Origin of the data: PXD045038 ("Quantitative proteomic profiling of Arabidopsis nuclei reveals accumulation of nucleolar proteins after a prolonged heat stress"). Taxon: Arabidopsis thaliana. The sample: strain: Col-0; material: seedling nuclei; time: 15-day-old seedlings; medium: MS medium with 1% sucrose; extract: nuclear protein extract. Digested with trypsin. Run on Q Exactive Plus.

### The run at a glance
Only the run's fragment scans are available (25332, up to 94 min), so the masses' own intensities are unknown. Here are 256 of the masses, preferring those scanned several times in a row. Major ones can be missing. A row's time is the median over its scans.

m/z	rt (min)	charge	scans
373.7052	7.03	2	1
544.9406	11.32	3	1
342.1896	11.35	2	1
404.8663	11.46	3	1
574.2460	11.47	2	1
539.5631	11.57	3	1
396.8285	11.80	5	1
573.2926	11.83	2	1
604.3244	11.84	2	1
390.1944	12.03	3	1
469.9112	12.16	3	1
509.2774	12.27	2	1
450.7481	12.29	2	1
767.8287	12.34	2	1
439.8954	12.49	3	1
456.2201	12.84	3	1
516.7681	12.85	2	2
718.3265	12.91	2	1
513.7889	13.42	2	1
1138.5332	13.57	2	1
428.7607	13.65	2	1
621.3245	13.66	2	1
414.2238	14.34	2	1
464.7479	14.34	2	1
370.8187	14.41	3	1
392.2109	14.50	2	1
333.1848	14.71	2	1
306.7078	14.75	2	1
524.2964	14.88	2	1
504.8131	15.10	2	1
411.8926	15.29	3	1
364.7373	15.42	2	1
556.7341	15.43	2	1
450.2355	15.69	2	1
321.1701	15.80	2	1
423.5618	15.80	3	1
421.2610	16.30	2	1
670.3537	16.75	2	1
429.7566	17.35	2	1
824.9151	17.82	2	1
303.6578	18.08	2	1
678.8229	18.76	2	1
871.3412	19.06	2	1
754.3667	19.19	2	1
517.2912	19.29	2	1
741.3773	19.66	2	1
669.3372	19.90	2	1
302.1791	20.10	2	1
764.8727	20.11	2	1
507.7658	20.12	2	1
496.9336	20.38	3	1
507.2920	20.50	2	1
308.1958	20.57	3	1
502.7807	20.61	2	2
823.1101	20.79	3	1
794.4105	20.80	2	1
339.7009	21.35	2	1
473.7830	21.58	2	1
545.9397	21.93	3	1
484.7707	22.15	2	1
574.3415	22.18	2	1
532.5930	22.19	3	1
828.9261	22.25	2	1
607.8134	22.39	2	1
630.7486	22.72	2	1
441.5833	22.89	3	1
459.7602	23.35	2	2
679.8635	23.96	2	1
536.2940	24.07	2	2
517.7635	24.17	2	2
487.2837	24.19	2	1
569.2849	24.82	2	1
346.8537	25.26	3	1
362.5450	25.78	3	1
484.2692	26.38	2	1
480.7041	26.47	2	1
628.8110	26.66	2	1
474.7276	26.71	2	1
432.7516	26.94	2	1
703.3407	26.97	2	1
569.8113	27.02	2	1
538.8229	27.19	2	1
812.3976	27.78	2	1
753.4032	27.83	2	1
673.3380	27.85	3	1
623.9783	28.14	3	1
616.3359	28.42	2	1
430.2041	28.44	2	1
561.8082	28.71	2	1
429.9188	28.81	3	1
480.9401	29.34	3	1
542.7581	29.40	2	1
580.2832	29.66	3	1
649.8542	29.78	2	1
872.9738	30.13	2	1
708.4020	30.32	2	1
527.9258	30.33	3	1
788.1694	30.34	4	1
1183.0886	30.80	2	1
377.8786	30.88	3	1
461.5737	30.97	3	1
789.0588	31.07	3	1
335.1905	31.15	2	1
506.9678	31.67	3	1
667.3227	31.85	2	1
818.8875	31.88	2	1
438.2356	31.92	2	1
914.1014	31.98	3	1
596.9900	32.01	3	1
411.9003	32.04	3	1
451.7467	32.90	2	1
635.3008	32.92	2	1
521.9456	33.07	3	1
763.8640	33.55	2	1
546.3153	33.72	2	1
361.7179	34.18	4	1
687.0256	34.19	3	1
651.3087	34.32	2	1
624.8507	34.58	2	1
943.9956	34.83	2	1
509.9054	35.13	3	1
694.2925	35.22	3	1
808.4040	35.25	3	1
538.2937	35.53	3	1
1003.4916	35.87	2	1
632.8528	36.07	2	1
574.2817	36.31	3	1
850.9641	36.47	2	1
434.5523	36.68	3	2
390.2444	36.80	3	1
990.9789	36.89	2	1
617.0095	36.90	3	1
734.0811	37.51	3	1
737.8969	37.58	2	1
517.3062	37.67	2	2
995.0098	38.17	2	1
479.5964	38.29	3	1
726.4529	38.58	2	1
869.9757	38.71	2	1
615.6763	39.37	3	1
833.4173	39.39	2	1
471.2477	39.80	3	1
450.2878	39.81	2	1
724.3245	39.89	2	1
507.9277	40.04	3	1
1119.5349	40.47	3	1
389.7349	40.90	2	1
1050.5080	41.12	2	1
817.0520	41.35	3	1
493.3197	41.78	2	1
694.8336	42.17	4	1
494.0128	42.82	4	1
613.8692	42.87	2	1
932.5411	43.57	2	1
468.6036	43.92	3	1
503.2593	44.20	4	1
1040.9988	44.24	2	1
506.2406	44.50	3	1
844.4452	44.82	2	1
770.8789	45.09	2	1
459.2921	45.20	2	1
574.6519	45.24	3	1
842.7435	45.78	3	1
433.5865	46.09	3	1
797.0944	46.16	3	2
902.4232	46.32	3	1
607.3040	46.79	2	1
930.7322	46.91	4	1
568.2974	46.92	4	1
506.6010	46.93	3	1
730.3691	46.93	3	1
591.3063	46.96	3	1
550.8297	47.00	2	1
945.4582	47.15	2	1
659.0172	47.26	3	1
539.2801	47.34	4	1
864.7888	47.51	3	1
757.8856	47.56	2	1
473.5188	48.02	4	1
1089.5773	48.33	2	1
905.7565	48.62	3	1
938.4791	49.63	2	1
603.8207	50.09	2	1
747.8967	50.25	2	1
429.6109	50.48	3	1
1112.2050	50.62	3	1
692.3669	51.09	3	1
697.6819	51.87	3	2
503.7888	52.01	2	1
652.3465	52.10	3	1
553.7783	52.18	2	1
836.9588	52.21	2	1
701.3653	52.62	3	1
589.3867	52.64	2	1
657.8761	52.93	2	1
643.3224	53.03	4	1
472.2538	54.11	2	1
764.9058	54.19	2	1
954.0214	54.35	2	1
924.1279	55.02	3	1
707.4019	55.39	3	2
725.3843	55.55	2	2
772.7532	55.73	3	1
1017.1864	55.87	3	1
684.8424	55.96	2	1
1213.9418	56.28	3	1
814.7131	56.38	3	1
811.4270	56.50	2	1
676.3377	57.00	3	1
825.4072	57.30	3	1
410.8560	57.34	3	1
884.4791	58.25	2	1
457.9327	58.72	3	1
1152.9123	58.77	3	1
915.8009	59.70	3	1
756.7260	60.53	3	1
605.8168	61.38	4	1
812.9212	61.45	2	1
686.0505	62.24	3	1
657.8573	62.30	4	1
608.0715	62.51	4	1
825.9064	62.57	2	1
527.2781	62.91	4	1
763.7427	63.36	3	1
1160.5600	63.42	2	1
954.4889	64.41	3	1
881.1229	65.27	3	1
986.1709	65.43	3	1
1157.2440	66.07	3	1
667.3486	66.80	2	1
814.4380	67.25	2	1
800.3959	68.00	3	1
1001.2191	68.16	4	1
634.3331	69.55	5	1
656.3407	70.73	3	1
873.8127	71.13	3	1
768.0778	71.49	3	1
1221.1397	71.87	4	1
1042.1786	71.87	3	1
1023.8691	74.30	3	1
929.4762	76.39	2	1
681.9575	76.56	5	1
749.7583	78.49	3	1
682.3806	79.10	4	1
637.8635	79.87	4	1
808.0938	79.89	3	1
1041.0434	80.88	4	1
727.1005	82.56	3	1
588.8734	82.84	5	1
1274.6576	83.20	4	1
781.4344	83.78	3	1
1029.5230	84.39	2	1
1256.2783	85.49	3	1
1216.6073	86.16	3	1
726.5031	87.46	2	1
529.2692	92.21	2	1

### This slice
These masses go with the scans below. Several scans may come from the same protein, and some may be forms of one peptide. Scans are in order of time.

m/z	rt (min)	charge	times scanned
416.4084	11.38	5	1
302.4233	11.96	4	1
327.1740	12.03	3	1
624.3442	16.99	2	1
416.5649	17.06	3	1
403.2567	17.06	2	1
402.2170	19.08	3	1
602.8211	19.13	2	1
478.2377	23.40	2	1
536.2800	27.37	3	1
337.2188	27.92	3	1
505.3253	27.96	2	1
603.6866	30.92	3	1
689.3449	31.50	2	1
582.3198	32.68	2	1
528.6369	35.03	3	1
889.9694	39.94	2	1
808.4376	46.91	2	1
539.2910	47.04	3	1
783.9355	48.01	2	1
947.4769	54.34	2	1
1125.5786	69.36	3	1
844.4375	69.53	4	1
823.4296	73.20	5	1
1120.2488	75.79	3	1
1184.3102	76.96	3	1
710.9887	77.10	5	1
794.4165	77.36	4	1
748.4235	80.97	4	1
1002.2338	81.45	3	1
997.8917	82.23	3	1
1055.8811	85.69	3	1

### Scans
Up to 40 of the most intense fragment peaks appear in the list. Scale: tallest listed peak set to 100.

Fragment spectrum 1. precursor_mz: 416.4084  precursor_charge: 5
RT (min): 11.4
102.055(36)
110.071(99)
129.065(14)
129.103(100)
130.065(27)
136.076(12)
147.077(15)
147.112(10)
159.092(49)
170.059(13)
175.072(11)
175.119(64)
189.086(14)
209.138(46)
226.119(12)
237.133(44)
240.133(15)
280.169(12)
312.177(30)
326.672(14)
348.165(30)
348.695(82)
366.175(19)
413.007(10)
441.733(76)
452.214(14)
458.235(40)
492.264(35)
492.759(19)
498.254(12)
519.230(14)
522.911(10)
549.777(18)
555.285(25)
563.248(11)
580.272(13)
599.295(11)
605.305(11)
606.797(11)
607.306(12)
Annotation:
- 102.055: a1+
- 129.103: y1-H2O+
- 147.112: y1+
- 240.133: b2-H2O+
- 413.007: prec-NH3^5
- 605.305: y5+
Proposed peptide: EKDEIINQVM[+15.9949]AEGEELSK (toss-up, 45%); or other (toss-up, 55%)
Source protein: Golgin candidate 5 (GC5, Q0WVL7), if the peptide is right

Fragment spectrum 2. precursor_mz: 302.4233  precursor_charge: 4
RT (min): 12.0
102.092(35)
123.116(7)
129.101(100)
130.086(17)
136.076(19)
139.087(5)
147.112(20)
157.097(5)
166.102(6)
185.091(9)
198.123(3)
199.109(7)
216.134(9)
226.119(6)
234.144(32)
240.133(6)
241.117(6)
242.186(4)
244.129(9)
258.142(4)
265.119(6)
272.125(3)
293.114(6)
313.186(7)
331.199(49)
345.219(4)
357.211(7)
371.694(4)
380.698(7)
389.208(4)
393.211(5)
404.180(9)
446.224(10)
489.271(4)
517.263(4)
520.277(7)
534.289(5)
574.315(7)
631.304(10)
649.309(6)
Annotation:
- 129.101: y1-H2O+
- 130.086: y1-NH3+
- 136.076: immonium Y
- 147.112: y1+
- 157.097: y3-H2O++
- 166.102: y3++
- 185.091: internal PS
- 216.134: y2-H2O+
- 234.144: y2+
- 240.133: internal KE-H2O
- 242.186: internal LK
- 244.129: internal KD
- 258.142: internal KE
- 265.119: internal EY-CO
- 293.114: internal EY
- 313.186: y3-H2O+
- 331.199: y3+
- 357.211: b3+
- 446.224: y4+
- 520.277: b4+
- 534.289: internal KEYL
- 574.315: y5+
Proposed peptide: VKEYLKDPSK (near certain, 99%)
Source protein: Large ribosomal subunit protein uL10y (RPP0B, Q42112)

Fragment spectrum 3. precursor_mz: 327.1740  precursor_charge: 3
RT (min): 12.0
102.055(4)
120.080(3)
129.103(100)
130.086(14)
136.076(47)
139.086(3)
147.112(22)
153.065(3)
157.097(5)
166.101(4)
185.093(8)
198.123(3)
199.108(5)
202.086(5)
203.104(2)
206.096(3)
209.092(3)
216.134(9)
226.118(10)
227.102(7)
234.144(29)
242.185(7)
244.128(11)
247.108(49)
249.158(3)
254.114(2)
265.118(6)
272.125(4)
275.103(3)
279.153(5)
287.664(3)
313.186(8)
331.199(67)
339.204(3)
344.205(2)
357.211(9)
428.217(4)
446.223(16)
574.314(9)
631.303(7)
Against scan 2, the neutral mass is about 227.16 Da lighter. The peaks in common include scan 2's y1+, y2+, y3+, y3++, y4+ and y5+.
Annotation:
- 102.055: a1+
- 129.103: y1-H2O+
- 130.086: y1-NH3+
- 136.076: immonium Y
- 147.112: y1+
- 157.097: y3-H2O++
- 166.101: y3++
- 185.093: internal PS
- 216.134: y2-H2O+
- 234.144: y2+
- 242.185: internal LK
- 244.128: internal KD
- 265.118: a2+
- 275.103: b2-H2O+
- 279.153: y5-NH3++
- 287.664: y5++
- 313.186: y3-H2O+
- 331.199: y3+
- 344.205: y6++
- 357.211: internal LKD
- 428.217: y4-H2O+
- 446.223: y4+
- 574.314: y5+
- 631.303: b5-H2O+
Proposed peptide: EYLKDPSK (near certain, 99%)
Source protein: Large ribosomal subunit protein uL10y (RPP0B, Q42112)

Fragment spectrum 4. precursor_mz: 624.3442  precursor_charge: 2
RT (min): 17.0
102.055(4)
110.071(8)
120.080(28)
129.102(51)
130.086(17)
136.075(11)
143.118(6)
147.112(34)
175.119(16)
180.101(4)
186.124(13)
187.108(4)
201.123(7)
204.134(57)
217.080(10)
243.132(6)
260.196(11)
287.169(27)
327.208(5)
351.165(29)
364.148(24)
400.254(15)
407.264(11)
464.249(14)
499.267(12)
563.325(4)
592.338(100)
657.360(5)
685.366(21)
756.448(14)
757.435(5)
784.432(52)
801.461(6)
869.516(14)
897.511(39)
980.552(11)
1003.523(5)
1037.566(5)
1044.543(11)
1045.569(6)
Annotation:
- 129.102: y1-H2O+
- 130.086: y1-NH3+
- 143.118: a2+
- 147.112: y1+
- 186.124: y2-H2O+
- 187.108: y2-NH3+
- 204.134: y2+
- 287.169: y3-CH4SO+
- 327.208: b3+
- 351.165: y3+
- 400.254: y4-CH4SO+
- 464.249: y4+
- 499.267: b5+
- 563.325: y5+
- 592.338: prec-CH4SO++
- 657.360: a7+
- 685.366: b7+
- 784.432: b8+
- 869.516: a9+
- 897.511: b9+
- 980.552: b10-CH4SO+
- 1037.566: b11-CH4SO+
- 1044.543: b10+
Proposed peptide: GLRGDSVVLM[+15.9949]GK (near certain, 99%)
Source protein: Large ribosomal subunit protein uL10y (RPP0B, Q42112) (or a close relative)

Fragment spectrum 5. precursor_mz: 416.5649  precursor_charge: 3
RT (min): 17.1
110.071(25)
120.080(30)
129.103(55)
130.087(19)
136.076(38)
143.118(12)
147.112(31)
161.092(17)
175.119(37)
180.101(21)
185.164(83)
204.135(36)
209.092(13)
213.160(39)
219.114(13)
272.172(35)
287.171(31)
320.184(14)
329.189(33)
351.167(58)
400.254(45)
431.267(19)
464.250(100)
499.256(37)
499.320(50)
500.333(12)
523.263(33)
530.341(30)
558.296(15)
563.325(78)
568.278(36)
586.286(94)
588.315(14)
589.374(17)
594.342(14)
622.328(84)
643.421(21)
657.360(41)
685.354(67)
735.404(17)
The same neutral mass as scan 4, at another charge and at about the same time. Recurring here: scan 4's b5+, b7+, y1+, y2+, y3+, y4+ and y5+.
Annotation:
- 129.103: y1-H2O+
- 130.087: y1-NH3+
- 143.118: a2+
- 147.112: y1+
- 204.135: y2+
- 287.171: y3-CH4SO+
- 351.167: y3+
- 400.254: y4-CH4SO+
- 464.250: y4+
- 499.256: b5+
- 499.320: y5-CH4SO+
- 558.296: a6+
- 563.325: y5+
- 568.278: b6-H2O+
- 586.286: b6+
- 657.360: a7+
- 685.354: b7+
Proposed peptide: GLRGDSVVLM[+15.9949]GK (near certain, 99%)
Source protein: Large ribosomal subunit protein uL10y (RPP0B, Q42112) (or a close relative)

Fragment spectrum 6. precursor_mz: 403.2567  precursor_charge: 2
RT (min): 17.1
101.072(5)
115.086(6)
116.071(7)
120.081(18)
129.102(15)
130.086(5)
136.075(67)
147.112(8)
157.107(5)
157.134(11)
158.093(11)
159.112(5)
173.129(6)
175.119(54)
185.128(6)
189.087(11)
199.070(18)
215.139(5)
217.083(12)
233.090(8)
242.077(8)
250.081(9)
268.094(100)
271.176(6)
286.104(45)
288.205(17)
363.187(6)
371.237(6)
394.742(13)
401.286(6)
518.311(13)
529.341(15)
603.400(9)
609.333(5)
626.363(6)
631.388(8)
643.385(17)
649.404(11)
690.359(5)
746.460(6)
Annotation:
- 120.081: immonium F
- 157.107: y1-H2O+
- 158.093: y1-NH3+
- 175.119: y1+
- 271.176: y2-NH3+
- 288.205: y2+
- 371.237: b4+
- 394.742: prec-NH3++
- 518.311: b5+
- 603.400: a6+
- 631.388: b6+
Proposed peptide: KGKGFLR (long shot, 35%); or KGFGKLR (long shot, 15%); or other (toss-up, 50%)
Another sequence also explains some of the peaks.
Source protein: Calcium-transporting ATPase 8, plasma membrane-type (ACA8, Q9LF79), if the peptide is right

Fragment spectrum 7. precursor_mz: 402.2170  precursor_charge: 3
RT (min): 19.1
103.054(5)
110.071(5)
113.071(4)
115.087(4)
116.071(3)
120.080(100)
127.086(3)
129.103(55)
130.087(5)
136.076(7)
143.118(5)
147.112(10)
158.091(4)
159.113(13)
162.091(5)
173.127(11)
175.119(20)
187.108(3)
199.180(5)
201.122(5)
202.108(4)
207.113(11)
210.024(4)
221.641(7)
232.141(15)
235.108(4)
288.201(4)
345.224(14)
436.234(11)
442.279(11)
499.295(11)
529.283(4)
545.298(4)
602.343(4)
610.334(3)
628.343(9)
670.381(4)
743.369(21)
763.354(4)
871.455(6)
Annotation:
- 120.080: immonium F
- 158.091: y1-NH3+
- 159.113: internal SV-CO
- 175.119: y1+
- 187.108: internal SV
- 207.113: a2+
- 221.641: y4++
- 232.141: y2+
- 235.108: b2+
- 345.224: y3+
- 436.234: y8++
- 442.279: y4+
- 499.295: y5+
- 529.283: y10++
- 610.334: y6-H2O+
- 628.343: y6+
- 743.369: y7+
- 763.354: b7+
- 871.455: y8+
Proposed peptide: FSVKDEGPIGR (near certain, 99%)
Source protein: Aha1 domain-containing protein (MEC18.18, Q9LHL7)

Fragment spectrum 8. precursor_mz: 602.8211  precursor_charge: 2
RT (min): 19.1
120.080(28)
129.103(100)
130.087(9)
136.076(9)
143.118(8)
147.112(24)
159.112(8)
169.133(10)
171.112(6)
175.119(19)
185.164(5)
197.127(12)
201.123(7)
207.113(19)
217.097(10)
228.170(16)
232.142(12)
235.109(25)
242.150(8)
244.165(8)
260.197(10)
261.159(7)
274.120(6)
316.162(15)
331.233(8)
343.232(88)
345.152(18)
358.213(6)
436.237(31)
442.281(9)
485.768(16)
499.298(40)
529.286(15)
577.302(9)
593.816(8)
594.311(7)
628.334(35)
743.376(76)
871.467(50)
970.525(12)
The same neutral mass as scan 7, in a different charge state and at about the same time. The peaks in common include that scan's y2+, y4+, y5+, y6+, y7+, y8+, y8++ and y10++.
Annotation:
- 120.080: immonium F
- 143.118: internal IG-CO
- 171.112: internal IG
- 175.119: y1+
- 207.113: a2+
- 217.097: b2-H2O+
- 228.170: internal VK
- 232.142: y2+
- 235.109: b2+
- 316.162: b3-H2O+
- 436.237: y8++
- 442.281: y4+
- 485.768: y9++
- 499.298: y5+
- 529.286: y10++
- 577.302: b5+
- 593.816: prec-H2O++
- 594.311: prec-NH3++
- 628.334: y6+
- 743.376: y7+
- 871.467: y8+
- 970.525: y9+
Proposed peptide: FSVKDEGPIGR (near certain, 99%)
Source protein: Aha1 domain-containing protein (MEC18.18, Q9LHL7)

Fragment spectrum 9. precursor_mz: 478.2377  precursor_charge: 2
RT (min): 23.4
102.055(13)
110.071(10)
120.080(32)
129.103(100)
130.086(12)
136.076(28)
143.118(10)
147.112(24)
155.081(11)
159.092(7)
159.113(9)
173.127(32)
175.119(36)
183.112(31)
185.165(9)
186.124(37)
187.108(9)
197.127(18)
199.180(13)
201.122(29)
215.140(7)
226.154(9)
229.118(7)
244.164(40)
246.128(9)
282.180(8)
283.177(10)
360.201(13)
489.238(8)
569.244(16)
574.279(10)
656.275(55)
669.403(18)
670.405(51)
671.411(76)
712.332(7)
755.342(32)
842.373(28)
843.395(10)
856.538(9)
Annotation:
- 120.080: immonium F
- 173.127: a2+
- 175.119: y1+
- 183.112: b2-H2O+
- 201.122: b2+
- 282.180: b3-H2O+
- 569.244: y4+
- 656.275: y5+
- 755.342: y6+
- 842.373: y7+
Proposed peptide: LSVSSFC[+57.0215]R (near certain, 99%)
Source protein: U3 small nucleolar ribonucleoprotein protein IMP3 (AT9943_LOCUS19242, A0A7G2F8N7)

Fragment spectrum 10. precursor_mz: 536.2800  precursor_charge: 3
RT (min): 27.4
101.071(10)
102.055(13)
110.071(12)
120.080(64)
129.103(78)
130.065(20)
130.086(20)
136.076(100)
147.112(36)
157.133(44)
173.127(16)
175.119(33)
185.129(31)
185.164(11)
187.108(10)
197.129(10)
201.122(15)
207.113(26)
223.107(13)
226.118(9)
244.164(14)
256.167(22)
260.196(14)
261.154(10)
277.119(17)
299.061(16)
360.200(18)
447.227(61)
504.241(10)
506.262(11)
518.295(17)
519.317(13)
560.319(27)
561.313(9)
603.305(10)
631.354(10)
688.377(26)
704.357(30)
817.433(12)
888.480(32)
Annotation:
- 136.076: immonium Y
- 175.119: y1+
- 360.200: y3+
- 447.227: y4+
- 560.319: y5+
- 631.354: y6+
- 688.377: y7+
Proposed peptide: TKYYISYGALSANR (very likely, 90%)
Source protein: Protein RALF-like 34 (RALFL34, Q9FHA6)

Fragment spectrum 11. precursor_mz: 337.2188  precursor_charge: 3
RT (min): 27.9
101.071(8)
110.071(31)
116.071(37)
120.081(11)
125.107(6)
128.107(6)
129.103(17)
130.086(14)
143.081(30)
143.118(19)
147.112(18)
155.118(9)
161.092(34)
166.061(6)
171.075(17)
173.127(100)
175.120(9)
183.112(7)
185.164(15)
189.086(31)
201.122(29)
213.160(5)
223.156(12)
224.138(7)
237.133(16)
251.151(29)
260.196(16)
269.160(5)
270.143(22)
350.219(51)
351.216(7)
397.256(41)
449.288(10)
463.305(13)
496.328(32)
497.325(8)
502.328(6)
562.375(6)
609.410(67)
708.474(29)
Annotation:
- 110.071: immonium H
- 129.103: y1-H2O+
- 130.086: y1-NH3+
- 147.112: y1+
- 161.092: internal ST-CO
- 171.075: internal ST-H2O
- 173.127: a2+
- 183.112: b2-H2O+
- 185.164: internal VL-CO
- 189.086: internal ST
- 201.122: b2+
- 213.160: internal VL
- 223.156: internal HL-CO
- 237.133: internal VH
- 251.151: internal HL
- 260.196: y2+
- 350.219: internal LVH
- 397.256: y3+
- 449.288: internal VLVH
- 496.328: y4+
- 609.410: y5+
- 708.474: y6+
Proposed peptide: LSTVLVHLK (near certain, 99%)
Source protein: U3 small nucleolar ribonucleoprotein protein IMP3 (AT9943_LOCUS19242, A0A7G2F8N7)

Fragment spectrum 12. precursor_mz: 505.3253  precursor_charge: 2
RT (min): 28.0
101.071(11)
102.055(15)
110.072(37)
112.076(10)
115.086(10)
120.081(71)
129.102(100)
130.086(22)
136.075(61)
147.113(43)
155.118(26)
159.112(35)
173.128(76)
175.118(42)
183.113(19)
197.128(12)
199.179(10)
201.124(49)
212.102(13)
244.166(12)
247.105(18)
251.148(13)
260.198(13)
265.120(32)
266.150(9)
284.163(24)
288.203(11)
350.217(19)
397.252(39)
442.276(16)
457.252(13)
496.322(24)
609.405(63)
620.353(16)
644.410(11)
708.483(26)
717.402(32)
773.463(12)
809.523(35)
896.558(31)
The same neutral mass as scan 11, at another charge and at about the same time. Shared peaks include scan 11's b2+, y1+, y2+, y3+, y4+, y5+ and y6+.
Annotation:
- 110.072: immonium H
- 129.102: y1-H2O+
- 130.086: y1-NH3+
- 147.113: y1+
- 173.128: a2+
- 183.113: b2-H2O+
- 201.124: b2+
- 251.148: internal HL
- 260.198: y2+
- 284.163: b3-H2O+
- 350.217: internal LVH
- 397.252: y3+
- 496.322: y4+
- 609.405: y5+
- 708.483: y6+
- 809.523: y7+
- 896.558: y8+
Proposed peptide: LSTVLVHLK (near certain, 99%)
Source protein: U3 small nucleolar ribonucleoprotein protein IMP3 (AT9943_LOCUS19242, A0A7G2F8N7)

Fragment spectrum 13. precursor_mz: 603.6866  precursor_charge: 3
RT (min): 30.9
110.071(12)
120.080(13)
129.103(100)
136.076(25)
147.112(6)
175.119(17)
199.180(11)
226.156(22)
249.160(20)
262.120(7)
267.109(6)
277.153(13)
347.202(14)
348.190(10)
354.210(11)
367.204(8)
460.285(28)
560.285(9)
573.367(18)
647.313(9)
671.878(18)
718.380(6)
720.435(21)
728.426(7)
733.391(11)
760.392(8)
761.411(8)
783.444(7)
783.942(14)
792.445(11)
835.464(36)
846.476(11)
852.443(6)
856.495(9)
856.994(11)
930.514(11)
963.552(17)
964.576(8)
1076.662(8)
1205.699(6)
Annotation:
- 110.071: immonium H
- 120.080: immonium F
- 175.119: y1+
- 226.156: b2+
- 267.109: internal HE
- 347.202: y3+
- 354.210: b3+
- 367.204: b6++
- 460.285: y4+
- 573.367: y5+
- 671.878: y11++
- 720.435: y6+
- 728.426: y12++
- 733.391: b6+
- 783.444: y13-H2O++
- 783.942: y13-NH3++
- 792.445: y13++
- 835.464: y7+
- 846.476: b7+
- 856.495: y14++
- 856.994: y14++ isotope
- 963.552: y8+
- 1076.662: y9+
- 1205.699: y10+
Proposed peptide: PKQIHEIKDFLLTAR (near certain, 99%)
Source protein: Large ribosomal subunit protein eL38z/eL38y (RPL38A, O22860)

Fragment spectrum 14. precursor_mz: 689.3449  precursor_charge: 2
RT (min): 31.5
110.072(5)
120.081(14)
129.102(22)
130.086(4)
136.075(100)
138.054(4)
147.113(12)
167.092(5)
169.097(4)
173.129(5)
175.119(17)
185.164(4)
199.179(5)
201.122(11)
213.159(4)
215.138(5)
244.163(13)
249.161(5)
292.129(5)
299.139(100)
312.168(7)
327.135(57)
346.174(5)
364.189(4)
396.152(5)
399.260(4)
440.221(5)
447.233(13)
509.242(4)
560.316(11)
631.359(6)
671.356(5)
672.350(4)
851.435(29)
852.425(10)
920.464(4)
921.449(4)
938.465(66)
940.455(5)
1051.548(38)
Against scan 10, the neutral mass is about 229.14 Da lighter. Shared peaks include that scan's y1+, y4+, y5+ and y6+.
Annotation:
- 136.075: immonium Y
- 173.129: internal IS-CO
- 175.119: y1+
- 201.122: internal IS
- 292.129: internal YGA
- 299.139: a2+
- 327.135: b2+
- 346.174: internal YIS-H2O
- 364.189: internal YIS
- 440.221: b3+
- 447.233: y4+
- 509.242: b4-H2O+
- 560.316: y5+
- 631.359: y6+
- 671.356: y7-NH3+
- 851.435: y8+
- 920.464: y9-H2O+
- 921.449: y9-NH3+
- 938.465: y9+
- 1051.548: y10+
Proposed peptide: YYISYGALSANR (near certain, 99%)
Source protein: Protein RALF-like 34 (RALFL34, Q9FHA6)

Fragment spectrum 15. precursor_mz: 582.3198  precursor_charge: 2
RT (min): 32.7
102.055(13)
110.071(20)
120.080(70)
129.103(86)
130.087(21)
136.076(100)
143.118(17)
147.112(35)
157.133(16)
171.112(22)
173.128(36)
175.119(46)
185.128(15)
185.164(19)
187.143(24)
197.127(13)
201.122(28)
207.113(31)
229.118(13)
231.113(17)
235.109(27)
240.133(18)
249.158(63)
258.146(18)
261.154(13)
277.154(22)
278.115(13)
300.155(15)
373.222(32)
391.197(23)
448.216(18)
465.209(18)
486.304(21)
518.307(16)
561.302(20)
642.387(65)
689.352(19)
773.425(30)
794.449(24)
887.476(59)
Annotation:
- 136.076: immonium Y
- 175.119: y1+
- 249.158: a2+
- 277.154: b2+
- 373.222: y3+
- 391.197: b3+
- 486.304: y4+
- 642.387: y6+
- 773.425: y7+
- 887.476: y8+
Proposed peptide: LYNMGVIPTR (near certain, 99%)
Source protein: U3 small nucleolar ribonucleoprotein protein IMP3 (AT9943_LOCUS19242, A0A7G2F8N7)

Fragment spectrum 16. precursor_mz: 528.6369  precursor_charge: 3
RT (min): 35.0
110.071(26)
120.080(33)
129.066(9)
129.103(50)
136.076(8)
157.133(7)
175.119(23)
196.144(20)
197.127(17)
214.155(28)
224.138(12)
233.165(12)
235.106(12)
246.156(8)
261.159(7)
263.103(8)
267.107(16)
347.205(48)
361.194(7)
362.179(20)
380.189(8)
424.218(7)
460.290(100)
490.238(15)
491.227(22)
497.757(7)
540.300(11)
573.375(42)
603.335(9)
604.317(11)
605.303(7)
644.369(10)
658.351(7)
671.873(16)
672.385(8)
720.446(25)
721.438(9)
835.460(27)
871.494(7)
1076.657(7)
Compared with scan 13, the neutral mass is about 225.15 Da lighter. Recurring here: scan 13's y1+, y3+, y4+, y5+, y6+, y7+, y9+ and y11++.
Annotation:
- 110.071: immonium H
- 120.080: immonium F
- 175.119: y1+
- 214.155: a2+
- 224.138: b2-H2O+
- 233.165: internal FL-CO
- 246.156: y2+
- 261.159: internal FL
- 263.103: internal DF
- 347.205: y3+
- 361.194: b3-H2O+
- 362.179: b3-NH3+
- 424.218: b7-NH3++
- 460.290: y4+
- 490.238: b4-H2O+
- 491.227: b4-NH3+
- 497.757: b8-NH3++
- 573.375: y5+
- 603.335: b5-H2O+
- 604.317: b5-NH3+
- 671.873: y11++
- 720.446: y6+
- 835.460: y7+
- 1076.657: y9+
Proposed peptide: QIHEIKDFLLTAR (near certain, 99%)
Source protein: Large ribosomal subunit protein eL38z/eL38y (RPL38A, O22860)

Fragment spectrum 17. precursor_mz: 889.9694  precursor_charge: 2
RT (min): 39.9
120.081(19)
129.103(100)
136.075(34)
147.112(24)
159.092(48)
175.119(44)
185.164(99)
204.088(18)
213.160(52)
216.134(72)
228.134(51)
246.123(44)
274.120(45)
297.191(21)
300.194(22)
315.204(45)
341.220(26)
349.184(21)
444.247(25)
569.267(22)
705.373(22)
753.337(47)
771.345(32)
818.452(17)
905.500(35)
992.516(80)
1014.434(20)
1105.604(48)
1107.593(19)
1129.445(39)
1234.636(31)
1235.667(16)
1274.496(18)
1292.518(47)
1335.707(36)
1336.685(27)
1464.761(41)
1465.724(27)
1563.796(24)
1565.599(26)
Annotation:
- 175.119: y1+
- 216.134: b2+
- 297.191: b3-H2O+
- 315.204: b3+
- 444.247: b4+
- 705.373: y6+
- 818.452: y7+
- 905.500: y8+
- 992.516: y9+
- 1105.604: y10+
- 1234.636: y11+
- 1335.707: y12+
- 1464.761: y13+
- 1563.796: y14+
Proposed peptide: SKVETELSSIC[+57.0215]SGILR (near certain, 99%)
Source protein: 14-3-3-like protein G-BOX factor 14 kappa (GRF8, P48348)

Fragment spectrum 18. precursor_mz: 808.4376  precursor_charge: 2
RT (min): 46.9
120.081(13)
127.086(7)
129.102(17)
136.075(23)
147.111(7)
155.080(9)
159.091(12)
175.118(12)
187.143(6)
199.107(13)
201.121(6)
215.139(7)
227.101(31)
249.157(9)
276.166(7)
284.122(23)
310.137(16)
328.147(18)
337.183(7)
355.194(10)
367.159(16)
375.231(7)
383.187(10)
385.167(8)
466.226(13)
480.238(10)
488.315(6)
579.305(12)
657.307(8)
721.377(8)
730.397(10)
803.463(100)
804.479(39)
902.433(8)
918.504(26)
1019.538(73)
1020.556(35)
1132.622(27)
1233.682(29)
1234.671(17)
Annotation:
- 120.081: immonium F
- 127.086: internal GP-CO
- 129.102: a2+
- 155.080: internal GP
- 175.118: y1+
- 187.143: internal TI-CO
- 199.107: internal PE-CO
- 201.121: internal VT
- 215.139: internal TI
- 227.101: internal PE
- 276.166: y2+
- 284.122: internal GPE
- 310.137: internal PET-H2O
- 328.147: internal PET
- 355.194: a4+
- 375.231: y3+
- 383.187: b4+
- 385.167: internal GPET
- 466.226: b5-H2O+
- 488.315: y4+
- 579.305: b6-H2O+
- 657.307: internal PETITD
- 721.377: y13-H2O++
- 730.397: y13++
- 803.463: y7+
- 918.504: y8+
- 1019.538: y9+
- 1132.622: y10+
- 1233.682: y11+
Proposed peptide: VGPETITDPAFLVTR (near certain, 99%)
Source protein: U3 small nucleolar ribonucleoprotein protein IMP3 (AT9943_LOCUS19242, A0A7G2F8N7)

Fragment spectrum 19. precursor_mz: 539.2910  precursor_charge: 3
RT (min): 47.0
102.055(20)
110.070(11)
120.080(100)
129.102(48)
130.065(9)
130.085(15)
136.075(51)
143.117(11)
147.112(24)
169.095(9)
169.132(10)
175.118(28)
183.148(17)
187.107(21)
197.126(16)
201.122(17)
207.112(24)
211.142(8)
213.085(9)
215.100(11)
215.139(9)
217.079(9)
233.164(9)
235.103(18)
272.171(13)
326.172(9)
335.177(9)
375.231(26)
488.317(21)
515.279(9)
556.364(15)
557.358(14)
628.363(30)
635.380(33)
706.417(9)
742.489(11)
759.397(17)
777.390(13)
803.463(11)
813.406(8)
The same neutral mass as scan 18, at another charge and at about the same time. Shared peaks include scan 18's y1+, y3+, y4+ and y7+.
Annotation:
- 102.055: immonium E
- 120.080: immonium F
- 129.102: a2+
- 175.118: y1+
- 375.231: y3+
- 488.317: y4+
- 635.380: y5+
- 706.417: y6+
- 803.463: y7+
- 813.406: b8+
Proposed peptide: VGPETITDPAFLVTR (very likely, 90%)
Source protein: U3 small nucleolar ribonucleoprotein protein IMP3 (AT9943_LOCUS19242, A0A7G2F8N7)

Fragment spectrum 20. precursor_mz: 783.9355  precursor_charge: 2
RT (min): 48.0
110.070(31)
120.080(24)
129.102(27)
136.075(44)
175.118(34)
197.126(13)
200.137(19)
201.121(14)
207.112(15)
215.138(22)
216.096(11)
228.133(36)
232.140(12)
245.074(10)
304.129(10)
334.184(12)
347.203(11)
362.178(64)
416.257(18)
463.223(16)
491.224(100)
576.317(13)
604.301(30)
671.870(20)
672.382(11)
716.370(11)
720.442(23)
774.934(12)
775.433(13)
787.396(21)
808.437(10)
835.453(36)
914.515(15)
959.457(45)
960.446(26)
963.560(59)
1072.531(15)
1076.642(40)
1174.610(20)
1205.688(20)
Against scan 16, the neutral mass is about 17.03 Da lighter. The peaks in common include scan 16's y1+, y3+, y6+, y7+, y9+ and y11++.
Annotation:
- 110.070: immonium H
- 120.080: immonium F
- 175.118: y1+
- 197.126: a2+
- 207.112: b2-H2O+
- 215.138: internal LT
- 334.184: a3+
- 347.203: y3+
- 362.178: b3+
- 491.224: b4+
- 604.301: b5+
- 671.870: y11++
- 720.442: y6+
- 774.934: prec-H2O++
- 775.433: prec-NH3++
- 835.453: y7+
- 963.560: y8+
- 1076.642: y9+
- 1205.688: y10+
Proposed peptide: [-17.0265]-QIHEIKDFLLTAR (near certain, 99%)
Source protein: Large ribosomal subunit protein eL38z/eL38y (RPL38A, O22860)

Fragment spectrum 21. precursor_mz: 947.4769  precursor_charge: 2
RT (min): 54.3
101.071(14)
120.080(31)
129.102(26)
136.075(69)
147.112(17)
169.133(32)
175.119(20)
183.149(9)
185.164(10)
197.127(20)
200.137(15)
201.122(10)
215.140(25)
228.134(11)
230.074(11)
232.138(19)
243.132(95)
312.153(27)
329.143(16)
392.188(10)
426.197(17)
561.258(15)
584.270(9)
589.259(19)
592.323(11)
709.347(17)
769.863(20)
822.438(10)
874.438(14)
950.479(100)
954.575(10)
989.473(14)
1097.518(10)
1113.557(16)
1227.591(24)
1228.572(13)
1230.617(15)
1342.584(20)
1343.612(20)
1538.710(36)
Annotation:
- 120.080: immonium F
- 136.075: immonium Y
- 169.133: internal PV-CO
- 175.119: y1+
- 197.127: internal PV
- 215.140: a2+
- 230.074: internal DN
- 232.138: y2+
- 243.132: b2+
- 312.153: internal PVD
- 329.143: internal VDN
- 426.197: internal PVDN
- 589.259: internal PVDNY
- 592.323: y5+
- 769.863: y13++
- 950.479: y8+
- 1113.557: y9+
- 1227.591: y10+
- 1342.584: y11+
- 1538.710: y13+
Proposed peptide: LEIPVDNYPNFNFVGR (near certain, 99%)
Source protein: KH domain-containing protein At2g38610 (At2g38610, Q9ZVI3)

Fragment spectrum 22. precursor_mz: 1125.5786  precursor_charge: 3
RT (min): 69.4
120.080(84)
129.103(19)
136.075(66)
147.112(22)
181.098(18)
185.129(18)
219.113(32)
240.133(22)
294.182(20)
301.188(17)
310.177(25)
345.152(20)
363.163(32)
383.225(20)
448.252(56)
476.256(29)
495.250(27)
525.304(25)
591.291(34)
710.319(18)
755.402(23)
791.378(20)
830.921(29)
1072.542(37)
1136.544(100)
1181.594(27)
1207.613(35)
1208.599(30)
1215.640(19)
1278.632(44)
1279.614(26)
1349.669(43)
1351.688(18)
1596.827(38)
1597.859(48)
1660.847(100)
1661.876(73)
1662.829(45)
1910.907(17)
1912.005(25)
Annotation:
- 120.080: immonium F
- 129.103: y1-H2O+
- 136.075: immonium Y
- 147.112: y1+
- 185.129: internal LA
- 219.113: b2+
- 240.133: internal AAP
- 310.177: y2+
- 345.152: b4-H2O+
- 363.163: b4+
- 448.252: a5+
- 476.256: b5+
- 495.250: y4+
- 525.304: internal PTLAAA
- 710.319: b7+
- 755.402: y6+
- 791.378: b8-H2O+
- 830.921: y15++
- 1136.544: y9+
- 1181.594: b12+
- 1207.613: y10+
- 1278.632: y11+
- 1349.669: y12+
- 1660.847: y15+
Proposed peptide: FASGISM[+15.9949]VTSLALAVSYPTLAAAPHM[+15.9949]FINAYK (very likely, 90%)
Source protein: Large ribosomal subunit protein uL10y (RPP0B, Q42112) (or a close relative)

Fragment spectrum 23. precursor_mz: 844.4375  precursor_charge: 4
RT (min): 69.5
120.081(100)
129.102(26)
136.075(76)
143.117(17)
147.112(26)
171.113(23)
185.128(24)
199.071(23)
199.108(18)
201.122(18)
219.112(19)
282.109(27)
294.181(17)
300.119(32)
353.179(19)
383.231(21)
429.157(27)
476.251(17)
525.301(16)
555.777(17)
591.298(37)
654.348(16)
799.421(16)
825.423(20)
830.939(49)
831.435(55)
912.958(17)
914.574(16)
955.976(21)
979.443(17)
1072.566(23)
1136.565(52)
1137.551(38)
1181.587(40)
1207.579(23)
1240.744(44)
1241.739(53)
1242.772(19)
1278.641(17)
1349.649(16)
The same neutral mass as scan 22, in a different charge state and at about the same time. Shared peaks include that scan's b2+, b5+, b12+, y1+, y9+, y11+, y12+ and y15++.
Annotation:
- 120.081: immonium F
- 129.102: y1-H2O+
- 136.075: immonium Y
- 143.117: internal GI-CO
- 147.112: y1+
- 171.113: internal GI
- 185.128: internal LA
- 199.108: internal PT
- 201.122: internal IS
- 219.112: b2+
- 383.231: internal PTLA
- 476.251: b5+
- 525.301: internal PTLAAA
- 830.939: y15++
- 831.435: y15++ isotope
- 955.976: y17++
- 979.443: b10-H2O+
- 1136.565: y9+
- 1181.587: b12+
- 1207.579: y10+
- 1278.641: y11+
- 1349.649: y12+
Proposed peptide: FASGISM[+15.9949]VTSLALAVSYPTLAAAPHM[+15.9949]FINAYK (very likely, 90%)
Source protein: Large ribosomal subunit protein uL10y (RPP0B, Q42112) (or a close relative)

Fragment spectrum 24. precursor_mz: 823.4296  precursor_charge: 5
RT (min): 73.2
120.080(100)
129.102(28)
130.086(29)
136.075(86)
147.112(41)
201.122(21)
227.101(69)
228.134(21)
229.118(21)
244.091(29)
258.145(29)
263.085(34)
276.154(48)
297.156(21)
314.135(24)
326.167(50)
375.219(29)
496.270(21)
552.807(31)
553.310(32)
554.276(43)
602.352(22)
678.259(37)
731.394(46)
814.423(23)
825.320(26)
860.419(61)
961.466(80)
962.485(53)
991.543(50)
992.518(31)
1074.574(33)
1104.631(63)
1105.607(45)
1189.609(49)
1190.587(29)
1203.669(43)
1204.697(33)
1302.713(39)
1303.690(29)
Annotation:
- 120.080: immonium F
- 129.102: y1-H2O+
- 130.086: y1-NH3+
- 136.075: immonium Y
- 147.112: y1+
- 201.122: internal EV-CO
- 227.101: internal PE
- 228.134: internal VQ
- 229.118: internal EV
- 244.091: internal DQ
- 258.145: y2-H2O+
- 276.154: y2+
- 314.135: internal SPE
- 326.167: internal PEV
- 375.219: y3+
- 496.270: b9++
- 552.807: b10++
- 553.310: b10++ isotope
- 554.276: internal PEVLD
- 602.352: b11++
- 731.394: y6+
- 814.423: y14++
- 860.419: y7+
- 961.466: y8+
- 991.543: b9+
- 1074.574: y9+
- 1104.631: b10+
- 1189.609: y10+
- 1203.669: b11+
Proposed peptide: LGIRPFSYGLVVQSVYDNGSVFSPEVLDLTEDQLVEK (very likely, 90%)
Source protein: Large ribosomal subunit protein uL10y (RPP0B, Q42112) (or a close relative)

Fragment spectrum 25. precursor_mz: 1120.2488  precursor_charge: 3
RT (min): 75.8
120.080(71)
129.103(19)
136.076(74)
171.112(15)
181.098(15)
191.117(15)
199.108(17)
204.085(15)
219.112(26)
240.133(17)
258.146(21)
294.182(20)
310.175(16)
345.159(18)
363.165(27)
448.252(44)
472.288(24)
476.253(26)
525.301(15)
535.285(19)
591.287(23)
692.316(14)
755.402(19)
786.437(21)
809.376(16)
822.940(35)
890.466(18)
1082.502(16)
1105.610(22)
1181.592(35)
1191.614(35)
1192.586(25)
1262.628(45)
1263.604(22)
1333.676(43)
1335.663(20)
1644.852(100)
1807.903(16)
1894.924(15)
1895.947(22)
Relative to scan 22, this peptide measures about 15.99 Da lighter. Recurring here: that scan's b2+, b4+, b5+, b12+, y2+ and y6+. Shifted by that mass, divided by the ion's charge: that scan's y10+ to 1191.614, y11+ to 1262.628, y12+ to 1333.676, y15+ to 1644.852, y15++ to 822.940.
Annotation:
- 120.080: immonium F
- 129.103: y1-H2O+
- 136.076: immonium Y
- 171.112: internal GI
- 181.098: internal PT-H2O
- 191.117: a2+
- 199.108: internal PT
- 219.112: b2+
- 240.133: internal AAP
- 258.146: internal SGI
- 310.175: y2+
- 345.159: b4-H2O+
- 363.165: b4+
- 448.252: a5+
- 476.253: b5+
- 525.301: internal PTLAAA
- 692.316: b7-H2O+
- 755.402: y6+
- 809.376: b8+
- 822.940: y15++
- 1181.592: b12+
- 1191.614: y10+
- 1262.628: y11+
- 1333.676: y12+
- 1644.852: y15+
- 1807.903: y16+
- 1894.924: y17+
Proposed peptide: FASGISM[+15.9949]VTSLALAVSYPTLAAAPHMFINAYK (very likely, 90%)
Source protein: Large ribosomal subunit protein uL10y (RPP0B, Q42112) (or a close relative)

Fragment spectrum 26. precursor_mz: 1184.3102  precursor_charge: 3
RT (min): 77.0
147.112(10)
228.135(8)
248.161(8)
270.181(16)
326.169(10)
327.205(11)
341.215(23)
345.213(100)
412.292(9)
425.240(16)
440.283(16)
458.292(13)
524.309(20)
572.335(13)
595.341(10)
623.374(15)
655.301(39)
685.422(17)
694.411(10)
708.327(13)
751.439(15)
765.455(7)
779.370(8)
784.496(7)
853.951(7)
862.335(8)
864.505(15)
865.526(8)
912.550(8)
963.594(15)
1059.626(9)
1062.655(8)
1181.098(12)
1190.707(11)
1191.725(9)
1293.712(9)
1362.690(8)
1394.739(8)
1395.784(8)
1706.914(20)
Annotation:
- 147.112: y1+
- 228.135: internal VQ
- 248.161: y2+
- 270.181: b3+
- 326.169: internal PID
- 327.205: y3-H2O+
- 341.215: internal QVL
- 345.213: y3+
- 412.292: a5+
- 425.240: internal PIDV
- 440.283: b5+
- 458.292: y4+
- 524.309: internal PIDVV
- 572.335: y5+
- 595.341: y10-NH3++
- 623.374: internal PIDVVV
- 685.422: y6+
- 765.455: b8+
- 784.496: y7+
- 853.951: y15++
- 864.505: b9+
- 912.550: y8+
- 963.594: b10+
- 1059.626: y9+
- 1062.655: b11+
- 1181.098: y22++
- 1190.707: b12+
- 1293.712: y11+
- 1706.914: y15+
Proposed peptide: VGLVAPIDVVVQPGNTGLDPSQTSFFQVLNIPTK (near certain, 98%)
Source protein: Large ribosomal subunit protein uL10y (RPP0B, Q42112) (or a close relative)

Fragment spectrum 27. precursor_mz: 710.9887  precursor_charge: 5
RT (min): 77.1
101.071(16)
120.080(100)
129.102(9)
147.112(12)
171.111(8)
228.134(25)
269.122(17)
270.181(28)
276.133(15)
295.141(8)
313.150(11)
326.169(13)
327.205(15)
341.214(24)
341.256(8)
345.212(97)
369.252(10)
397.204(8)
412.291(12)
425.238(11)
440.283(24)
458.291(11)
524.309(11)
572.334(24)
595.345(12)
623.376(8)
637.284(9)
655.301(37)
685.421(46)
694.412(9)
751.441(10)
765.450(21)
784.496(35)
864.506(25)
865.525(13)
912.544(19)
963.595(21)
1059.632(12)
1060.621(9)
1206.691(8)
Same neutral mass as scan 26, in a different charge state and at about the same time. The peaks in common include scan 26's y1+, y3+, y4+, y5+, y6+, y7+, y8+ and y9+.
Annotation:
- 101.071: immonium Q
- 120.080: immonium F
- 129.102: a2+
- 147.112: y1+
- 171.111: internal GL
- 228.134: internal VQ
- 269.122: internal PGN
- 270.181: b3+
- 276.133: internal FQ
- 295.141: internal FF
- 313.150: internal PSQ
- 326.169: internal PID
- 327.205: y3-H2O+
- 341.256: a4+
- 345.212: y3+
- 369.252: b4+
- 397.204: internal APID
- 412.291: a5+
- 425.238: internal PIDV
- 440.283: b5+
- 458.291: y4+
- 524.309: internal PIDVV
- 572.334: y5+
- 595.345: y10-NH3++
- 623.376: internal PIDVVV
- 685.421: y6+
- 765.450: b8+
- 784.496: y7+
- 864.506: b9+
- 912.544: y8+
- 963.595: b10+
- 1059.632: y9+
- 1206.691: y10+
Proposed peptide: VGLVAPIDVVVQPGNTGLDPSQTSFFQVLNIPTK (very likely, 90%)
Source protein: Large ribosomal subunit protein uL10y (RPP0B, Q42112) (or a close relative)

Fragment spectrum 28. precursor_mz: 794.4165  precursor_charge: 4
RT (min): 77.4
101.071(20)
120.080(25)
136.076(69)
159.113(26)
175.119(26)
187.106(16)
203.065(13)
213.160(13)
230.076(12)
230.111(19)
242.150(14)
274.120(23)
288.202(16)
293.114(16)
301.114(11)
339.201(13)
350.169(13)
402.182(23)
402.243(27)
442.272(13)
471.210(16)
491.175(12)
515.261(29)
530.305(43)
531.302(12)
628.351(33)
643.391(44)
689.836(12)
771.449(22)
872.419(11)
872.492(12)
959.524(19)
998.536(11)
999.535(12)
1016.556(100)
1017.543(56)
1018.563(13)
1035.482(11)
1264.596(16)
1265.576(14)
Annotation:
- 101.071: immonium Q
- 136.076: immonium Y
- 175.119: y1+
- 213.160: internal LV
- 230.076: internal DN
- 242.150: internal QL
- 274.120: b2+
- 288.202: y2+
- 293.114: internal EY
- 301.114: internal ADN
- 402.182: b3+
- 402.243: y3+
- 515.261: b4+
- 530.305: y4+
- 628.351: b5+
- 643.391: y5+
- 771.449: y6+
- 872.419: b7+
- 872.492: y7+
- 959.524: y8+
- 998.536: y9-H2O+
- 999.535: y9-NH3+
- 1016.556: y9+
- 1035.482: b8+
- 1264.596: b10+
Proposed peptide: LC[+57.0215]QLIDEYTQILVVAADNVGSTQLQNIR (toss-up, 50%); or IC[+57.0215]QLIDEYTQILVVAADNVGSTQLQNIR (toss-up, 50%)
I/L variants: identical fragment masses.
Source protein: Large ribosomal subunit protein uL10y (RPP0B, Q42112) (or a close relative)

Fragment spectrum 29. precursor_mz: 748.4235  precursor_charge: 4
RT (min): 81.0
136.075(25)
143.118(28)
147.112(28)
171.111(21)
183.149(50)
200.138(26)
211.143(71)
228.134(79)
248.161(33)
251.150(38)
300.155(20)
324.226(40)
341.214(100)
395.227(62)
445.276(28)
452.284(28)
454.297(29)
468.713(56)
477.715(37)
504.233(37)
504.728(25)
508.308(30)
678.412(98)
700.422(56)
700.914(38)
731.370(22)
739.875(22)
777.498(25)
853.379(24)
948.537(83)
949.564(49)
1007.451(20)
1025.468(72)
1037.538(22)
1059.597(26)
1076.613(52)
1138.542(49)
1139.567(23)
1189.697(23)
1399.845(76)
Annotation:
- 143.118: internal GL-CO
- 147.112: y1+
- 171.111: internal GL
- 183.149: internal LP-CO
- 200.138: internal LN-CO
- 211.143: internal LP
- 228.134: internal LN
- 248.161: y2+
- 251.150: b2+
- 324.226: internal LLP
- 395.227: y3+
- 452.284: internal PLLQ
- 468.713: b9-H2O++
- 477.715: b9++
- 504.233: b10-H2O++
- 504.728: b10-NH3++
- 508.308: y4+
- 678.412: y6+
- 700.422: y13++
- 731.370: b14-NH3++
- 739.875: b14++
- 777.498: y7+
- 853.379: b8+
- 948.537: y9+
- 1007.451: b10-H2O+
- 1025.468: b10+
- 1059.597: y10-NH3+
- 1076.613: y10+
- 1138.542: b11+
- 1189.697: y11+
- 1399.845: y13+
Proposed peptide: IHSENTGNTAILNLLPLLQGNVGLIFTK (near certain, 99%)
Source protein: Large ribosomal subunit protein uL10y (RPP0B, Q42112)

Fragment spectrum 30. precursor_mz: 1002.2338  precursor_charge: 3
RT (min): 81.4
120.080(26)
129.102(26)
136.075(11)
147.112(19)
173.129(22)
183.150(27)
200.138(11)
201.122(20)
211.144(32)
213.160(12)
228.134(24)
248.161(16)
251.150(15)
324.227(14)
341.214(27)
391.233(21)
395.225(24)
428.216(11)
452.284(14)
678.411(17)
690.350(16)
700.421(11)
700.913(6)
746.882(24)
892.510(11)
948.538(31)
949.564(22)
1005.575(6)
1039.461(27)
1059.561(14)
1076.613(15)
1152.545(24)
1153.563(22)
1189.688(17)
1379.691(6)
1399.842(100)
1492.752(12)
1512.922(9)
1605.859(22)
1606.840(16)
Annotation:
- 120.080: immonium F
- 129.102: y1-H2O+
- 147.112: y1+
- 183.150: internal LP-CO
- 200.138: internal LN-CO
- 211.144: internal LP
- 228.134: internal LN
- 248.161: y2+
- 251.150: b2+
- 324.227: internal LLP
- 341.214: internal ILN
- 395.225: y3+
- 452.284: internal PLLQ
- 678.411: y6+
- 690.350: b13++
- 700.421: y13++
- 746.882: b14++
- 948.538: y9+
- 1039.461: b10+
- 1076.613: y10+
- 1152.545: b11+
- 1189.688: y11+
- 1379.691: b13+
- 1399.842: y13+
- 1492.752: b14+
- 1512.922: y14+
- 1605.859: b15+
Proposed peptide: IHSE[+14.0157]NTGNTAILNLLPLLQGNVGLIFTK (long shot, 35%); or other (likely, 65%)
Source protein: Large ribosomal subunit protein uL10y (RPP0B, Q42112), if the peptide is right

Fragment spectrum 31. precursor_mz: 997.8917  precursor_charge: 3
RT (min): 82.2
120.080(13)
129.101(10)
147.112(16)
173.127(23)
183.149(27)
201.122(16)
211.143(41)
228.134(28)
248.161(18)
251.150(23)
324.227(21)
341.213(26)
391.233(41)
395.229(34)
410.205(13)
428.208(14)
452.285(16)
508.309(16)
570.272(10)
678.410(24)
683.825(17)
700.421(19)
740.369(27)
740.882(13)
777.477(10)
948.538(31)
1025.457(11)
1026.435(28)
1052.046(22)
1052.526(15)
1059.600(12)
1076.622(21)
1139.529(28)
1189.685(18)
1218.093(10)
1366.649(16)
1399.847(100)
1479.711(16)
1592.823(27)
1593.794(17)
Annotation:
- 120.080: immonium F
- 129.101: y1-H2O+
- 147.112: y1+
- 183.149: internal LP-CO
- 211.143: internal LP
- 228.134: internal LN
- 248.161: y2+
- 251.150: b2+
- 324.227: internal LLP
- 395.229: y3+
- 452.285: internal PLLQ
- 508.309: y4+
- 570.272: b11++
- 678.410: y6+
- 683.825: b13++
- 700.421: y13++
- 740.369: b14++
- 777.477: y7+
- 948.538: y9+
- 1026.435: b10+
- 1059.600: y10-NH3+
- 1076.622: y10+
- 1139.529: b11+
- 1189.685: y11+
- 1366.649: b13+
- 1399.847: y13+
- 1479.711: b14+
- 1592.823: b15+
Proposed peptide: IHSENTGN[+0.9840]TAILNLLPLLQGNVGLIFTK (toss-up, 45%); or IHSEN[+0.9840]TGNTAILNLLPLLQGNVGLIFTK (toss-up, 45%)
Positional isomers that this scan does not fully resolve.
Source protein: Large ribosomal subunit protein uL10y (RPP0B, Q42112)

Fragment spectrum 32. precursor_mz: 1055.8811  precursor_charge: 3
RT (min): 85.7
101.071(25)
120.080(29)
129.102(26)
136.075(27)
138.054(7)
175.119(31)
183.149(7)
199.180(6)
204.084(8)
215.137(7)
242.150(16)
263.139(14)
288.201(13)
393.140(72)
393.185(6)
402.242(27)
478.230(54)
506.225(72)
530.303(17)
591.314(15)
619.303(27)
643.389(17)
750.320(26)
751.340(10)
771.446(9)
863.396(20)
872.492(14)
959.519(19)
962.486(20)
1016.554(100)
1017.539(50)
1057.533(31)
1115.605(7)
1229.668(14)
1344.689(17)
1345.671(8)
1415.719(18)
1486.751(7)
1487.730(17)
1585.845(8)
Annotation:
- 101.071: immonium Q
- 136.075: immonium Y
- 175.119: y1+
- 242.150: internal QL
- 288.201: y2+
- 393.140: b3+
- 402.242: y3+
- 478.230: a4+
- 506.225: b4+
- 530.303: y4+
- 591.314: a5+
- 619.303: b5+
- 643.389: y5+
- 771.446: y6+
- 863.396: b7+
- 872.492: y7+
- 959.519: y8+
- 1016.554: y9+
- 1115.605: y10+
- 1229.668: y11+
- 1344.689: y12+
- 1415.719: y13+
- 1486.751: y14+
- 1585.845: y15+
Proposed peptide: LC[+47.9847]QLIDEYTQILVVAADNVGSTQLQNIR (toss-up, 45%); or IC[+47.9847]QLIDEYTQILVVAADNVGSTQLQNIR (toss-up, 45%)
I/L variants: identical fragment masses.
Source protein: Large ribosomal subunit protein uL10y (RPP0B, Q42112) (or a close relative)

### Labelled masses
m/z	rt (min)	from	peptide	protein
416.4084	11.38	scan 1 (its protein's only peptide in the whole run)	EKDEIINQVM[+15.9949]AEGEELSK (only a guess)	GC5, if the peptide is right (rests on one peptide)
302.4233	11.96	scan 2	VKEYLKDPSK	RPP0B
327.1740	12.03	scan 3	EYLKDPSK	RPP0B
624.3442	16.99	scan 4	GLRGDSVVLM[+15.9949]GK	RPP0B (or a close relative)
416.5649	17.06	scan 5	GLRGDSVVLM[+15.9949]GK	RPP0B (or a close relative)
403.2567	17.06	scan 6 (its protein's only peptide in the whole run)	KGKGFLR (only a guess)	ACA8, if the peptide is right (rests on one peptide)
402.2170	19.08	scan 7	FSVKDEGPIGR	MEC18.18
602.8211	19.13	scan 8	FSVKDEGPIGR	MEC18.18
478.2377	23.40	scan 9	LSVSSFC[+57.0215]R	U3 small nucleolar ribonucleoprotein protein IMP3 (A0A7G2F8N7)
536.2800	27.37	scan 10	TKYYISYGALSANR	RALFL34
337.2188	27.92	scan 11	LSTVLVHLK	U3 small nucleolar ribonucleoprotein protein IMP3 (A0A7G2F8N7)
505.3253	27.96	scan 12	LSTVLVHLK	U3 small nucleolar ribonucleoprotein protein IMP3 (A0A7G2F8N7)
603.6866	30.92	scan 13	PKQIHEIKDFLLTAR	RPL38A
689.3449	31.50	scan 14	YYISYGALSANR	RALFL34
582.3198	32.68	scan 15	LYNMGVIPTR	U3 small nucleolar ribonucleoprotein protein IMP3 (A0A7G2F8N7)
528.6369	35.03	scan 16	QIHEIKDFLLTAR	RPL38A
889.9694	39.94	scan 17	SKVETELSSIC[+57.0215]SGILR	GRF8
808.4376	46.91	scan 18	VGPETITDPAFLVTR	U3 small nucleolar ribonucleoprotein protein IMP3 (A0A7G2F8N7)
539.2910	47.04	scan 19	VGPETITDPAFLVTR	U3 small nucleolar ribonucleoprotein protein IMP3 (A0A7G2F8N7)
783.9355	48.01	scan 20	[-17.0265]-QIHEIKDFLLTAR	RPL38A
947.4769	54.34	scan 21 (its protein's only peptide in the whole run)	LEIPVDNYPNFNFVGR	At2g38610 (rests on one peptide)
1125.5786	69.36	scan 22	FASGISM[+15.9949]VTSLALAVSYPTLAAAPHM[+15.9949]FINAYK	RPP0B (or a close relative)
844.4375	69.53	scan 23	FASGISM[+15.9949]VTSLALAVSYPTLAAAPHM[+15.9949]FINAYK	RPP0B (or a close relative)
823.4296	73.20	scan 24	LGIRPFSYGLVVQSVYDNGSVFSPEVLDLTEDQLVEK	RPP0B (or a close relative)
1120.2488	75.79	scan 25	FASGISM[+15.9949]VTSLALAVSYPTLAAAPHMFINAYK	RPP0B (or a close relative)
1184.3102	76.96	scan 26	VGLVAPIDVVVQPGNTGLDPSQTSFFQVLNIPTK	RPP0B (or a close relative)
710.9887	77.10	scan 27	VGLVAPIDVVVQPGNTGLDPSQTSFFQVLNIPTK	RPP0B (or a close relative)
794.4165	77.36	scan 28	LC[+57.0215]QLIDEYTQILVVAADNVGSTQLQNIR (I or L uncertain)	RPP0B (or a close relative)
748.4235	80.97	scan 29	IHSENTGNTAILNLLPLLQGNVGLIFTK	RPP0B
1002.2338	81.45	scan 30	IHSE[+14.0157]NTGNTAILNLLPLLQGNVGLIFTK (only a guess)	RPP0B, if the peptide is right
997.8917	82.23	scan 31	IHSENTGN[+0.9840]TAILNLLPLLQGNVGLIFTK (site uncertain)	RPP0B
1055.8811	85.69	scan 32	LC[+47.9847]QLIDEYTQILVVAADNVGSTQLQNIR (I or L uncertain)	RPP0B (or a close relative)

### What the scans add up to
- Scans 2, 3, 4, 5, 22, 23, 24, 25, 26, 27, 28, 29, 31 and 32: 8 peptides of Large ribosomal subunit protein uL10y (RPP0B, Q42112). These scans cover residues 17-44, 46-57, 67-94, 115-148, 180-248 and 267-276 of its 320 residues. 5 of the peptides could also come from a close relative. Scan 30 may belong here too.
- Scans 9, 11, 12, 15, 18 and 19: 4 peptides of U3 small nucleolar ribonucleoprotein protein IMP3 (AT9943_LOCUS19242, A0A7G2F8N7). These scans cover residues 81-90, 99-106, 109-117 and 136-150 of its 373 residues.
- Scans 10 and 14: 2 peptides of Protein RALF-like 34 (RALFL34, Q9FHA6). These scans cover residues 78-91 of its 129 residues.
- Scans 13, 16 and 20: 2 peptides of Large ribosomal subunit protein eL38z/eL38y (RPL38A, O22860). These scans cover residues 2-16 of its 69 residues.